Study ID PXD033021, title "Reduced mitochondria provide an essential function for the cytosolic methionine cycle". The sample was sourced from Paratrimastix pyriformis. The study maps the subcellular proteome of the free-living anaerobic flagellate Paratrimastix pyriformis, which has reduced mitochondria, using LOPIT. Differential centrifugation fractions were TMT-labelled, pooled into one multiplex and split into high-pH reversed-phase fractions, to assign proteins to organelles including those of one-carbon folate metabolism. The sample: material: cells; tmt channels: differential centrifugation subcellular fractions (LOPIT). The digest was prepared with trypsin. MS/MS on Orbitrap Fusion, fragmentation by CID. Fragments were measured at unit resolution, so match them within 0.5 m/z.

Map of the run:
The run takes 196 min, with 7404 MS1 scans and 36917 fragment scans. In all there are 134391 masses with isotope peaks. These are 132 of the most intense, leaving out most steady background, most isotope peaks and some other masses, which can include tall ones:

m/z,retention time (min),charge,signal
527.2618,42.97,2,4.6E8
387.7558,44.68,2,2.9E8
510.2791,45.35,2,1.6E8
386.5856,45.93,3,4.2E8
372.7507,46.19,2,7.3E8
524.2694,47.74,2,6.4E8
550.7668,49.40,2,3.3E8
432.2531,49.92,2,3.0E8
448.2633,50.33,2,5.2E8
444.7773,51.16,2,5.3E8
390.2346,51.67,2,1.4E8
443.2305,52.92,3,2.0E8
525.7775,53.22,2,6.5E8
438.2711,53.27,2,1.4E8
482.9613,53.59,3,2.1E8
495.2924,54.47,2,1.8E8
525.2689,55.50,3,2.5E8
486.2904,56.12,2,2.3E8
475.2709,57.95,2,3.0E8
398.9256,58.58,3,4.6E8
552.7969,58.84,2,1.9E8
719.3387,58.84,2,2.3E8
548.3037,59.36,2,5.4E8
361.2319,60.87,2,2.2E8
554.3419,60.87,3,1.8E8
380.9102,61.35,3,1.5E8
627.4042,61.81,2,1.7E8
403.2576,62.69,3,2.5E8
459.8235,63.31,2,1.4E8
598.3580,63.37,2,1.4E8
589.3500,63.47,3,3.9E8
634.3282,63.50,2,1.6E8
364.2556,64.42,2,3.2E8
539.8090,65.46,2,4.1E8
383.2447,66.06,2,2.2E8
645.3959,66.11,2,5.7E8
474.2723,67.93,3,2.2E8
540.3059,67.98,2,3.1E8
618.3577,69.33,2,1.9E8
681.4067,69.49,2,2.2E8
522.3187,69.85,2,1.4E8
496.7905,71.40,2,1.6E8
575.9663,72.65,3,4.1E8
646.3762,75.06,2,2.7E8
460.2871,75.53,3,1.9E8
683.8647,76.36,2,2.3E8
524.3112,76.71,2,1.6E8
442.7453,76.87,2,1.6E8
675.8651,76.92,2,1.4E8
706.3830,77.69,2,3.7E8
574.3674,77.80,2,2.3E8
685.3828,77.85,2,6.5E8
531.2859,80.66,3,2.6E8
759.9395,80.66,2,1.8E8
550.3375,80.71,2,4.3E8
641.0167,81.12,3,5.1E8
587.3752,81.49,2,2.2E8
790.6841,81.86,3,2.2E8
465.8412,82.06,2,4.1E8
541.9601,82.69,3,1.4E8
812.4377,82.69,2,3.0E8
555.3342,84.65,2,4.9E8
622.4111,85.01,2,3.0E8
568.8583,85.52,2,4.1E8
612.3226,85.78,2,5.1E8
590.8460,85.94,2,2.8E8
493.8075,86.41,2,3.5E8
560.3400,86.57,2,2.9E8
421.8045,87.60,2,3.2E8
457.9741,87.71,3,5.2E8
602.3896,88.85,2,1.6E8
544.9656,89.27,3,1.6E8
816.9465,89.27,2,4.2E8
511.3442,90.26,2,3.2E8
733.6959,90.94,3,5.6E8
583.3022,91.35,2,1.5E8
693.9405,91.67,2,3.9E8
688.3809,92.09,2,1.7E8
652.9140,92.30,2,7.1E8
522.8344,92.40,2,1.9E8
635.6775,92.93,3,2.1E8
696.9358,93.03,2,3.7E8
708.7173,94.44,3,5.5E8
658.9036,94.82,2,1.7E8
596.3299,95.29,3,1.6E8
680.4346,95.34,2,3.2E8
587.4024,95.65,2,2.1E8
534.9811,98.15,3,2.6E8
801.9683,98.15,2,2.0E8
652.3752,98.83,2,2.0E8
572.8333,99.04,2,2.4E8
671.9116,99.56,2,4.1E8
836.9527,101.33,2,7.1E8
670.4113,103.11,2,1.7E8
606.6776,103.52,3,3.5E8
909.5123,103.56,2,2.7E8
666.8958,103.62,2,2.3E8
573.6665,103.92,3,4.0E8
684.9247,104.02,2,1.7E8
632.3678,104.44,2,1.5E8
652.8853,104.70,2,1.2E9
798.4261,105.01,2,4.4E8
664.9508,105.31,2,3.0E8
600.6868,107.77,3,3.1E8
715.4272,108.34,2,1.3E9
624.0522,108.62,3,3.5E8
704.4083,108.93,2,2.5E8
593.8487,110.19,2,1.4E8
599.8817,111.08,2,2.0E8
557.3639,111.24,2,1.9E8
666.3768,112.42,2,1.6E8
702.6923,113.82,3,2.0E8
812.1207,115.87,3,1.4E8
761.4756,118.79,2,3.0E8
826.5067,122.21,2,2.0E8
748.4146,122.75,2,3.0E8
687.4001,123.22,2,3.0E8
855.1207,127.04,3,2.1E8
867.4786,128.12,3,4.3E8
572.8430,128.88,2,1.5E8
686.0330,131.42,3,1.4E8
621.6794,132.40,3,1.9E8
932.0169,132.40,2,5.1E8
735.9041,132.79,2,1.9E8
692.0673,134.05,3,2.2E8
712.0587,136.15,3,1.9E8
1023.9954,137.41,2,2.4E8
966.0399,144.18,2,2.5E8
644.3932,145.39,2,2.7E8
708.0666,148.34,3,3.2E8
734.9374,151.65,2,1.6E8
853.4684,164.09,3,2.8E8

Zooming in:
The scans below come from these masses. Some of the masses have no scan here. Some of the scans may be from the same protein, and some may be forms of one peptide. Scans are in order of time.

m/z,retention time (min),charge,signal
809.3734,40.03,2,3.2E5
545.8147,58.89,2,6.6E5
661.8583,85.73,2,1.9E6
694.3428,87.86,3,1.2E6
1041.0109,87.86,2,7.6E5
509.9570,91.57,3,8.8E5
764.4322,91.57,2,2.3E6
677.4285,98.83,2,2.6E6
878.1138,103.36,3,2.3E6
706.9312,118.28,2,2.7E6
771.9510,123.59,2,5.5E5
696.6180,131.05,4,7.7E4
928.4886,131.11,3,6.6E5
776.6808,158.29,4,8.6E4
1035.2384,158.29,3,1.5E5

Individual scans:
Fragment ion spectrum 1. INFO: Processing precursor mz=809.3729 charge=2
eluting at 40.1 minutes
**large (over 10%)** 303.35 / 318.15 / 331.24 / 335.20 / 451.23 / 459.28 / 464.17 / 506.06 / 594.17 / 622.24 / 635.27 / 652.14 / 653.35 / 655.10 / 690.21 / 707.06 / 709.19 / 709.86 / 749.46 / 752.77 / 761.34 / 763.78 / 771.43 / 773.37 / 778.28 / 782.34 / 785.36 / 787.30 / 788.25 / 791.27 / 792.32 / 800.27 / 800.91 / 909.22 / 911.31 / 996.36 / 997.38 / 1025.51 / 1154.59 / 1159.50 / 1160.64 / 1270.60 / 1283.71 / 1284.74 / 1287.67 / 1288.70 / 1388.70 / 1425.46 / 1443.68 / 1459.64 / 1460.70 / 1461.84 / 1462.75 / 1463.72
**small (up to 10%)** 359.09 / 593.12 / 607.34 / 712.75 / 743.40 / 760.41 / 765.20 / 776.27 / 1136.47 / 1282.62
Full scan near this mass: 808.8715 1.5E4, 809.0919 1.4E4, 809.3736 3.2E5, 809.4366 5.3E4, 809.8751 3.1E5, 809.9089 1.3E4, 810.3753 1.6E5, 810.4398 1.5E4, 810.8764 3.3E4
Peptide call: [+229.1629]-TQYSTTNEEC[+57.0215]R
Assignment confidence: confident, 99%
Source protein: Flagellar outer dynein arm-docking complex protein 1 (PAPYR_311, A0ABQ8UVE0)
Labelled peaks:
a1	303.35
y2-NH3	318.15
b1	331.24
y2	335.20
b2	459.28
y3	464.17
y4	593.12
b3	622.24
y5-NH3	690.21
b4	709.19
p-H2O²⁺	800.27
y7	909.22
b6	911.31
y8	996.36
y8 iso1	997.38
b7	1025.51
b8-H2O	1136.47
b8	1154.59
y9	1159.50
y9 iso1	1160.64
y10-NH3	1270.60
b9	1283.71
b9 iso1	1284.74
y10	1287.67
y10 iso1	1288.70
b10	1443.68

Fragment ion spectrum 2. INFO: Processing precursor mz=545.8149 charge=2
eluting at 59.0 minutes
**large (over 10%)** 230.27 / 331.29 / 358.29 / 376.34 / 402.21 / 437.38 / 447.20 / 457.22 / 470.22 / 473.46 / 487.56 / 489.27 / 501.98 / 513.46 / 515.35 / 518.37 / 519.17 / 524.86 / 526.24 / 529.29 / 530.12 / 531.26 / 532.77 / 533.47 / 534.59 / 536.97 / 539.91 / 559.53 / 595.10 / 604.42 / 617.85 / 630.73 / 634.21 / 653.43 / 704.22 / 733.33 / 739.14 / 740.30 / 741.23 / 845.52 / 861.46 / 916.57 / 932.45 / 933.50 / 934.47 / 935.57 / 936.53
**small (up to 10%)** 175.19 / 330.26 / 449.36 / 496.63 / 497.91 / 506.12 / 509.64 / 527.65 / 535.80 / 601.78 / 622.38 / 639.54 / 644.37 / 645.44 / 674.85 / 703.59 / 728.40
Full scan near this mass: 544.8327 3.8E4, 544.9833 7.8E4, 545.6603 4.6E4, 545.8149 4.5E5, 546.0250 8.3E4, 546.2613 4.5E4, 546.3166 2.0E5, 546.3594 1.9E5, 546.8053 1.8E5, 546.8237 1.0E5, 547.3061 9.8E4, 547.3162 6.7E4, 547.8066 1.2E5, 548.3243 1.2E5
Peptide call: [+229.1629]-QVFPSGAR
Assignment confidence: leaning, 65%
Source protein: Membrane occupation and recognition nexus protein MORN1 (PAPYR_7716, A0ABQ8UG93), if the peptide is right
Labelled peaks:
y1	175.19
a1	330.26
b1	358.29
b2	457.22
y5-NH3	470.22
p-H2O²⁺	536.97
b3	604.42
y6	634.21
y7	733.33
b6	845.52
b7	916.57

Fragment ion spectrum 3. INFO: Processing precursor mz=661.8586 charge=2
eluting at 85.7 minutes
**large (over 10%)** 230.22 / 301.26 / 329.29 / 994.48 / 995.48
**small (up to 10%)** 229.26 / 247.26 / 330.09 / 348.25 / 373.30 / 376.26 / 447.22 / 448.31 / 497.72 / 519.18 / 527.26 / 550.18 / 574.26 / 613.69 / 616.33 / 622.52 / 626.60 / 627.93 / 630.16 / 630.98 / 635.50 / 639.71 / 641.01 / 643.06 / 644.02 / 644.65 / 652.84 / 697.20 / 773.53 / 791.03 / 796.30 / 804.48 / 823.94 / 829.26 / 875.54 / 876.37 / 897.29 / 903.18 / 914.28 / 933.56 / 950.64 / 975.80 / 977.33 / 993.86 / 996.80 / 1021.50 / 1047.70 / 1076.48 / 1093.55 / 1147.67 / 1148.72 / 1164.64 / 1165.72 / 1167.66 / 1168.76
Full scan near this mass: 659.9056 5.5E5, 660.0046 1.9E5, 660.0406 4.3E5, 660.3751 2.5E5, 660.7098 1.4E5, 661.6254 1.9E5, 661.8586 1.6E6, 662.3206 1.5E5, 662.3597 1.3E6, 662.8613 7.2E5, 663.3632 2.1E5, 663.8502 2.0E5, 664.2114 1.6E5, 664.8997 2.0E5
Peptide call: [+229.1629]-VPTVFC[+57.0215]NTR
Assignment confidence: confident, 99%
Source protein: AB-hydrolase YheT (PAPYR_4699, A0ABQ8UM90)
Labelled peaks:
a1	301.26
b1	329.29
y8²⁺	497.72
b4	626.60
p-H2O²⁺	652.84
y5	697.20
b5	773.53
y8	994.48
y8 iso1	995.48
b8	1148.72

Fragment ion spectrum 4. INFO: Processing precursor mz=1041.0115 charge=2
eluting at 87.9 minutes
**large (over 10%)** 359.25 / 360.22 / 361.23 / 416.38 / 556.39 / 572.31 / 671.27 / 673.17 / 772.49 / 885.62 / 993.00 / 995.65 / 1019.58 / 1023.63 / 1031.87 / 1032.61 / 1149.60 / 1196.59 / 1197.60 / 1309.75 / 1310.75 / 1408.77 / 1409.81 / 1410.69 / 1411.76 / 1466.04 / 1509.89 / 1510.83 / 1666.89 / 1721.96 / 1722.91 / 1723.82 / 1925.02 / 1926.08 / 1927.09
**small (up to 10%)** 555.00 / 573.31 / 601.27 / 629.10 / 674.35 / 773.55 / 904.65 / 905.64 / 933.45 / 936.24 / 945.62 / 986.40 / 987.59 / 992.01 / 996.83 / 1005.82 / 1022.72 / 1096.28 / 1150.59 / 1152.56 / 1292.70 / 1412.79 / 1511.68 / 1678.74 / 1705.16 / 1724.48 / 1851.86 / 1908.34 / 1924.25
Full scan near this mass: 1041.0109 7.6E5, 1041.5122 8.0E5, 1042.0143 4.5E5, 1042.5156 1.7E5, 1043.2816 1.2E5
Peptide call: [+229.1629]-EGPSATC[+57.0215]YTLVTPDGQR
Assignment confidence: confident, 99%
Source protein: Adenosine kinase (PAPYR_2824, A0ABQ8UTT9)
Labelled peaks:
b1	359.25
y3	360.22
y3 iso1	361.23
b2	416.38
y5	572.31
y5 iso1	573.31
y7 or b6	772.49
y8	885.62
a7	904.65
p-H2O²⁺	1031.87
y10	1149.60
y10 iso1	1150.59
b9	1196.59
y11 or b10	1309.75
b11	1408.77
b12	1509.89
b14	1721.96
y16	1722.91
y16 iso1	1723.82

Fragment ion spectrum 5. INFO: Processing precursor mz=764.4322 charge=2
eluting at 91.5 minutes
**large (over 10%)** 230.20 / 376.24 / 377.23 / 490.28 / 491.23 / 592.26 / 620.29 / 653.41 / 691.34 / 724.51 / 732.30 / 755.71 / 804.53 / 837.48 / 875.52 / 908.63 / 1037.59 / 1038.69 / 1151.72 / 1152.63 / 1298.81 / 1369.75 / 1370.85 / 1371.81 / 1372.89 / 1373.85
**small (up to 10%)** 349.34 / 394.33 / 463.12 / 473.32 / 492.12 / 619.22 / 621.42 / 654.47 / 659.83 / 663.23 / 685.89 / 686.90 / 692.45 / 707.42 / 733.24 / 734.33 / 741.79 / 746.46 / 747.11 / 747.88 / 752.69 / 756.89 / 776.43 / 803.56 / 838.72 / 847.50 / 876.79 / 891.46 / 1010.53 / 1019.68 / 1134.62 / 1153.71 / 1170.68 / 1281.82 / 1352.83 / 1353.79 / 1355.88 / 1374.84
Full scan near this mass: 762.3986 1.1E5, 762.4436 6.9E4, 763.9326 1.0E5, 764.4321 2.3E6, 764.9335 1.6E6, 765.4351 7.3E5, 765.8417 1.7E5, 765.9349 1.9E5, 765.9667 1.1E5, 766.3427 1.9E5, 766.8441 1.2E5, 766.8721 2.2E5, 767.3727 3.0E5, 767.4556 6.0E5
Peptide call: [+229.1629]-FNEAIAYNK[+229.1629]
Assignment confidence: confident, 99%
Source protein: Flagellar outer dynein arm-docking complex protein 1 (PAPYR_311, A0ABQ8UVE0)
Labelled peaks:
a1	349.34
y1	376.24
y2	490.28
a3	592.26
b3	620.29
b3 iso1	621.42
y3	653.41
y3 iso1	654.47
b4	691.34
b4 iso1	692.45
y4-NH3	707.42
y4	724.51
p-H2O²⁺	755.71
a5	776.43
b5	804.53
y5	837.48
a6	847.50
b6	875.52
y6-NH3	891.46
y6	908.63
a7	1010.53
y7-H2O	1019.68
y7	1037.59
b7	1038.69
y8	1151.72

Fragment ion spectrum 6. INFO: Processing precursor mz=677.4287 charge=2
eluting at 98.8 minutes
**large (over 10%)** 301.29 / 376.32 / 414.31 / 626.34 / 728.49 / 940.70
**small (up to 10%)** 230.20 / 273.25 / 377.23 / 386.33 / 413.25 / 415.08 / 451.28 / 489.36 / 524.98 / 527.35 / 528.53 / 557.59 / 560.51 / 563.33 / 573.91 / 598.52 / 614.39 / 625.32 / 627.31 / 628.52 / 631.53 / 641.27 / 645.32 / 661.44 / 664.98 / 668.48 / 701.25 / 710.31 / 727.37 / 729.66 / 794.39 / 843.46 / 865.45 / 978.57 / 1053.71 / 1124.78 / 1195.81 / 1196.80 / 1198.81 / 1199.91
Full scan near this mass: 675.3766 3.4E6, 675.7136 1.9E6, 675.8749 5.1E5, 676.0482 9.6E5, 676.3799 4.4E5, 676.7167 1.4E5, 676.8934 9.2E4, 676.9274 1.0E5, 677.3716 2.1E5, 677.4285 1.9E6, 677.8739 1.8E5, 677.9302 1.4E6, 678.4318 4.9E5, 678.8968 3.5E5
Peptide call: [+229.1629]-ALPDPAAIK[+229.1629]
Assignment confidence: confident, 99%
Source protein: AB-hydrolase YheT (PAPYR_4699, A0ABQ8UM90)
Labelled peaks:
a1	273.25
b1	301.29
y1	376.32
y1 iso1	377.23
a2	386.33
b2	414.31
y2	489.36
y8²⁺	527.35
y3	560.51
b4	626.34
b4 iso1	627.31
p-H2O²⁺	668.48
y5	728.49
y5 iso1	729.66
b7	865.45
y7	940.70
b8	978.57
y8	1053.71

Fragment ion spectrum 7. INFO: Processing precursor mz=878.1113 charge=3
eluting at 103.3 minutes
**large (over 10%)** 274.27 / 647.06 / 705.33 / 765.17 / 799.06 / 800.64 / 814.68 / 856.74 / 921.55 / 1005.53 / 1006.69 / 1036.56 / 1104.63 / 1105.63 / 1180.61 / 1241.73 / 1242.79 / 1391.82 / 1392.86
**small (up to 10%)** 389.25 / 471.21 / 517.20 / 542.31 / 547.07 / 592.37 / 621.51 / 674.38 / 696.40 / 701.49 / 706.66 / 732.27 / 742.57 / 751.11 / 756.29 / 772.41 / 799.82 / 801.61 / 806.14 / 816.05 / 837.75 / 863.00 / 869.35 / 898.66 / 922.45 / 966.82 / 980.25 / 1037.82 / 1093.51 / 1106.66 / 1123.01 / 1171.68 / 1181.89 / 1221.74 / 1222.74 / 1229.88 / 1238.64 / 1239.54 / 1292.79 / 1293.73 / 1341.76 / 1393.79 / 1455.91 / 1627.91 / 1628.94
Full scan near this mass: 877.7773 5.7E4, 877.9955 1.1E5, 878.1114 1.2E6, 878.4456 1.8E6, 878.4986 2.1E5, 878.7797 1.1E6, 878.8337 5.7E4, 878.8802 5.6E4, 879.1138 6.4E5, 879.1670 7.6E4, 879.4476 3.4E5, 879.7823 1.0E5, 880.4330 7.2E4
Peptide call: [+229.1629]-GALAYTDDGQAVHVPAYAVDDVR
Assignment confidence: confident, 99%
Source protein: Adenosine kinase (PAPYR_2824, A0ABQ8UTT9)
Labelled peaks:
y2	274.27
y3	389.25
b4	542.31
y11²⁺	621.51
b11²⁺	647.06
y6	674.38
b12²⁺	696.40
b5	705.33
y13²⁺	706.66
b13²⁺	765.17
y15²⁺	799.06
b14²⁺	814.68
y16²⁺	856.74
b15²⁺	863.00
b16²⁺	898.66
b7	921.55
b7 iso1	922.45
b17²⁺	980.25
y9	1005.53
y9 iso1	1006.69
b8	1036.56
b9	1093.51
y10	1104.63
y10 iso1	1105.63
b10	1221.74
b10 iso1	1222.74
b22²⁺	1229.88
y11	1241.73
y11 iso1	1242.79
b11	1292.79
b11 iso1	1293.73
b12	1391.82
b12 iso1	1392.86
b14	1627.91
b14 iso1	1628.94

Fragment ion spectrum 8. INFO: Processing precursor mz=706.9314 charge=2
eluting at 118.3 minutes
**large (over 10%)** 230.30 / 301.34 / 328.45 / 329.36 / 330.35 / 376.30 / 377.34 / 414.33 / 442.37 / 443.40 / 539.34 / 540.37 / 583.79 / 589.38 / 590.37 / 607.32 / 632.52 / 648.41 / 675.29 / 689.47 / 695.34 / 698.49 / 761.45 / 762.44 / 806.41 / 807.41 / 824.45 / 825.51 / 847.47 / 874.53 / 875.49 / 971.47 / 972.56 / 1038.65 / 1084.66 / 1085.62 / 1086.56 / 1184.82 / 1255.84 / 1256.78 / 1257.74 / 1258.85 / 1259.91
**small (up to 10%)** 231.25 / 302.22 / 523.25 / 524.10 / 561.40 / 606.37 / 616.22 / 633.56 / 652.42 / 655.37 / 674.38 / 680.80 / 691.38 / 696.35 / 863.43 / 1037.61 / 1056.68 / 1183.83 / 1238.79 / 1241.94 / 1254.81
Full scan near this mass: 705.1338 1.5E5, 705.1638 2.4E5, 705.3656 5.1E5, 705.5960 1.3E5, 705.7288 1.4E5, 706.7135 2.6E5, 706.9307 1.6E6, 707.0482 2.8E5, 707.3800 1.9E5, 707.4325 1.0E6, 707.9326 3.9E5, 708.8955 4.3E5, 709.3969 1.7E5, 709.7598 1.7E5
Peptide call: [+229.1629]-VIFDGIYK[+229.1629]
Assignment confidence: confident, 99%
Source protein: Flagellar outer dynein arm-docking complex protein 1 (PAPYR_311, A0ABQ8UVE0)
Labelled peaks:
a1	301.34
b1	329.36
y1	376.30
a2	414.33
b2	442.37
b2 iso1	443.40
y2	539.34
a3	561.40
b3	589.38
y3	652.42
y4-H2O	691.38
b5	761.45
y5-H2O	806.41
y5-NH3	807.41
y5	824.45
b6	874.53
y6	971.47
b7	1037.61
y7	1084.66

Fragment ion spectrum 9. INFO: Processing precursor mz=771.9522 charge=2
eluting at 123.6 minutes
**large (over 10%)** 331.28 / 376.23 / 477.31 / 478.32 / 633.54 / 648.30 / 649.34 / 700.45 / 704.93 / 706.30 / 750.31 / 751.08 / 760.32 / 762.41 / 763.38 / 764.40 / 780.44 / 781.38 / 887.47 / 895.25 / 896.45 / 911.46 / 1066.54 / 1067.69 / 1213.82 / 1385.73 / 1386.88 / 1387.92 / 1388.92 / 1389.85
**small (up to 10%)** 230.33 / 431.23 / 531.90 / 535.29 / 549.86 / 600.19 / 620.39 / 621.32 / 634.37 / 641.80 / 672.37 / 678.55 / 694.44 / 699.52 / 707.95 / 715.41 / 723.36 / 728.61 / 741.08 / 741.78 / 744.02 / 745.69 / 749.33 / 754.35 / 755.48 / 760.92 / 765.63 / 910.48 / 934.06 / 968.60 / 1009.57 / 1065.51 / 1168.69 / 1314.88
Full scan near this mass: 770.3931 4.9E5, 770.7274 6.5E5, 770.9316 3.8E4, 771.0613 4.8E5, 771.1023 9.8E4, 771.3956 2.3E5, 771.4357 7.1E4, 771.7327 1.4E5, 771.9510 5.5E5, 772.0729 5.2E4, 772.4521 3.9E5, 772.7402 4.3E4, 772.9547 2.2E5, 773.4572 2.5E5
Peptide call: [+229.1629]-TFGIDFGVTK[+229.1629]
Assignment confidence: confident, 99%
Source protein: Adenosine kinase (PAPYR_2824, A0ABQ8UTT9)
Labelled peaks:
b1	331.28
y1	376.23
y2	477.31
b3	535.29
a4	620.39
y4	633.54
y4 iso1	634.37
b4	648.30
y5-H2O	762.41
y5	780.44
b6	910.48
y8	1065.51
b8	1066.54
b8 iso1	1067.69

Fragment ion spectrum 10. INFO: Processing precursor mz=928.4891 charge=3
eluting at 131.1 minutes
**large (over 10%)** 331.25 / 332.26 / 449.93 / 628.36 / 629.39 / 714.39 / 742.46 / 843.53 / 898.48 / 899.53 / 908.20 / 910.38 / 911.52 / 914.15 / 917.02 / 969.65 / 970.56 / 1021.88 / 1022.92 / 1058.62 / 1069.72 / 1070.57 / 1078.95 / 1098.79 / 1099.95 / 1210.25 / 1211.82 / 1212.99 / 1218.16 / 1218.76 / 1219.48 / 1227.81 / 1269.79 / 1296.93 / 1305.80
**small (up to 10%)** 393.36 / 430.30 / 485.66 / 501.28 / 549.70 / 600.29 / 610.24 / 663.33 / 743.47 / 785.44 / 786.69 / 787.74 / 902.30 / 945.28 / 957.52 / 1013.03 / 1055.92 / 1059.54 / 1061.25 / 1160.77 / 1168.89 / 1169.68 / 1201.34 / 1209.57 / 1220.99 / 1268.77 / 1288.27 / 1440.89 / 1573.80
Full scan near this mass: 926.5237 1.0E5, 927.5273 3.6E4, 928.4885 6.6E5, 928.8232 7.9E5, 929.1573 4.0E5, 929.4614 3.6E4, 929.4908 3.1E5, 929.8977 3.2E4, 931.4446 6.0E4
Peptide call: [+229.1629]-TGIVNALAELGGDGNNTNTNPTVGVR
Assignment confidence: confident, 99%
Source protein: Intraflagellar transport protein 22 (PAPYR_3346, A0ABQ8UUC7)
Labelled peaks:
y3 or b1	331.25
b6²⁺	393.36
y4	430.30
b7²⁺	449.93
b3	501.28
b4	600.29
y6	628.36
y6 iso1	629.39
b5	714.39
y7	742.46
y7 iso1	743.47
b6	785.44
y8	843.53
b7	898.48
y18²⁺	908.20
b17²⁺	914.15
y9	957.52
b8	969.65
b19²⁺	1021.88
y10	1058.62
y10 iso1	1059.54
b20-H2O²⁺	1069.72
b20²⁺	1078.95
b9	1098.79
b9 iso1	1099.95
b22-H2O²⁺	1168.89
b10	1211.82
b23-H2O²⁺ or y25-H2O²⁺	1218.16
b11	1268.77
b13	1440.89

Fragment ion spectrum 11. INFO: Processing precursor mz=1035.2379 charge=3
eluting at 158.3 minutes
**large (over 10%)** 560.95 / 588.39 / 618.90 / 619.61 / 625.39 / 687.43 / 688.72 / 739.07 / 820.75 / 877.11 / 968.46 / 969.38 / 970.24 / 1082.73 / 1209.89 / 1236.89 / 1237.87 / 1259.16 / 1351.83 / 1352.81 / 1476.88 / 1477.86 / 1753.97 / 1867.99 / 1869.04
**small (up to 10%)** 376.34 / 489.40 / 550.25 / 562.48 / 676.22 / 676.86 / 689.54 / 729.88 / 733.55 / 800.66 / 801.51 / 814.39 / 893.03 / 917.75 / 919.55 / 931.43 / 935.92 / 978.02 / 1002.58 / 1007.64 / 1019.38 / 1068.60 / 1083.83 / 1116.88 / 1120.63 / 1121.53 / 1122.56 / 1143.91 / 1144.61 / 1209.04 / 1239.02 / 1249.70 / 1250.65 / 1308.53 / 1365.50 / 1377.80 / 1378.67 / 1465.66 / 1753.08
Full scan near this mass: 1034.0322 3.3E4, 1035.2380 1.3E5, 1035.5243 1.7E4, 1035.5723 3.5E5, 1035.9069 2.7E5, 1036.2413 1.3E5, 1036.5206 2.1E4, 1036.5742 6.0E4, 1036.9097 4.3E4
Peptide call: [+229.1629]-TETPYADLEQVYLDPGNPAIVVIK[+229.1629]
Assignment confidence: confident, 99%
Source protein: Uncharacterized protein (PAPYR_10025, A0ABQ8U6V1)
Labelled peaks:
y1	376.34
y2	489.40
b8²⁺	560.95
y3	588.39
y10²⁺	618.90
b9²⁺	625.39
y4	687.43
b11²⁺	739.07
y5	800.66
y13²⁺	814.39
b12²⁺	820.75
b13²⁺	877.11
y7	968.46
y7 iso1	969.38
b16-H2O²⁺	1002.58
b7	1007.64
b17²⁺	1068.60
y8	1082.73
y8 iso1	1083.83
b8	1120.63
b8 iso1	1121.53
b20²⁺	1209.04
y10	1236.89
y10 iso1	1237.87
b22²⁺	1308.53
y11	1351.83
y11 iso1	1352.81
b10	1377.80
b11	1476.88
b13	1753.08
b14	1867.99
b14 iso1	1869.04

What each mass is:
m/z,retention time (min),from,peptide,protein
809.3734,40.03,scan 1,[+229.1629]-TQYSTTNEEC[+57.0215]R,Flagellar outer dynein arm-docking complex protein 1 (A0ABQ8UVE0)
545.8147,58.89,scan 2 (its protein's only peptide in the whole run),[+229.1629]-QVFPSGAR (uncertain),"Membrane occupation and recognition nexus protein MORN1 (A0ABQ8UG93), if the peptide is right (rests on one peptide)"
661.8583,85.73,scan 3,[+229.1629]-VPTVFC[+57.0215]NTR,AB-hydrolase YheT (A0ABQ8UM90)
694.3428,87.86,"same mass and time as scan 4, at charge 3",[+229.1629]-EGPSATC[+57.0215]YTLVTPDGQR,Adenosine kinase (A0ABQ8UTT9)
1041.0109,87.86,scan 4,[+229.1629]-EGPSATC[+57.0215]YTLVTPDGQR,Adenosine kinase (A0ABQ8UTT9)
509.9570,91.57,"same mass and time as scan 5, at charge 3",[+229.1629]-FNEAIAYNK[+229.1629],Flagellar outer dynein arm-docking complex protein 1 (A0ABQ8UVE0)
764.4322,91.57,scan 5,[+229.1629]-FNEAIAYNK[+229.1629],Flagellar outer dynein arm-docking complex protein 1 (A0ABQ8UVE0)
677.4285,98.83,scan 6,[+229.1629]-ALPDPAAIK[+229.1629],AB-hydrolase YheT (A0ABQ8UM90)
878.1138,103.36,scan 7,[+229.1629]-GALAYTDDGQAVHVPAYAVDDVR,Adenosine kinase (A0ABQ8UTT9)
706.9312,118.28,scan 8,[+229.1629]-VIFDGIYK[+229.1629],Flagellar outer dynein arm-docking complex protein 1 (A0ABQ8UVE0)
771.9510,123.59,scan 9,[+229.1629]-TFGIDFGVTK[+229.1629],Adenosine kinase (A0ABQ8UTT9)
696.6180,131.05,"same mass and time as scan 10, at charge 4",[+229.1629]-TGIVNALAELGGDGNNTNTNPTVGVR,Intraflagellar transport protein 22 (A0ABQ8UUC7)
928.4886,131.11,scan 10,[+229.1629]-TGIVNALAELGGDGNNTNTNPTVGVR,Intraflagellar transport protein 22 (A0ABQ8UUC7)
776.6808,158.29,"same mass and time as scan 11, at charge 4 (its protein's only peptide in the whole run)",[+229.1629]-TETPYADLEQVYLDPGNPAIVVIK[+229.1629],Uncharacterized protein (A0ABQ8U6V1) (rests on one peptide)
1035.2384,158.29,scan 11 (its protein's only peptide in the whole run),[+229.1629]-TETPYADLEQVYLDPGNPAIVVIK[+229.1629],Uncharacterized protein (A0ABQ8U6V1) (rests on one peptide)

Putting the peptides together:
- Scans 1, 5 and 8: 3 peptides of Flagellar outer dynein arm-docking complex protein 1 (PAPYR_311, A0ABQ8UVE0). These scans cover residues 204-212, 226-233 and 447-457 of its 655 residues.
- Scans 3 and 6: 2 peptides of AB-hydrolase YheT (PAPYR_4699, A0ABQ8UM90). These scans cover residues 328-336 and 345-353 of its 391 residues.
- Scans 4, 7 and 9: 3 peptides of Adenosine kinase (PAPYR_2824, A0ABQ8UTT9). These scans cover residues 173-199 and 416-438 of its 533 residues.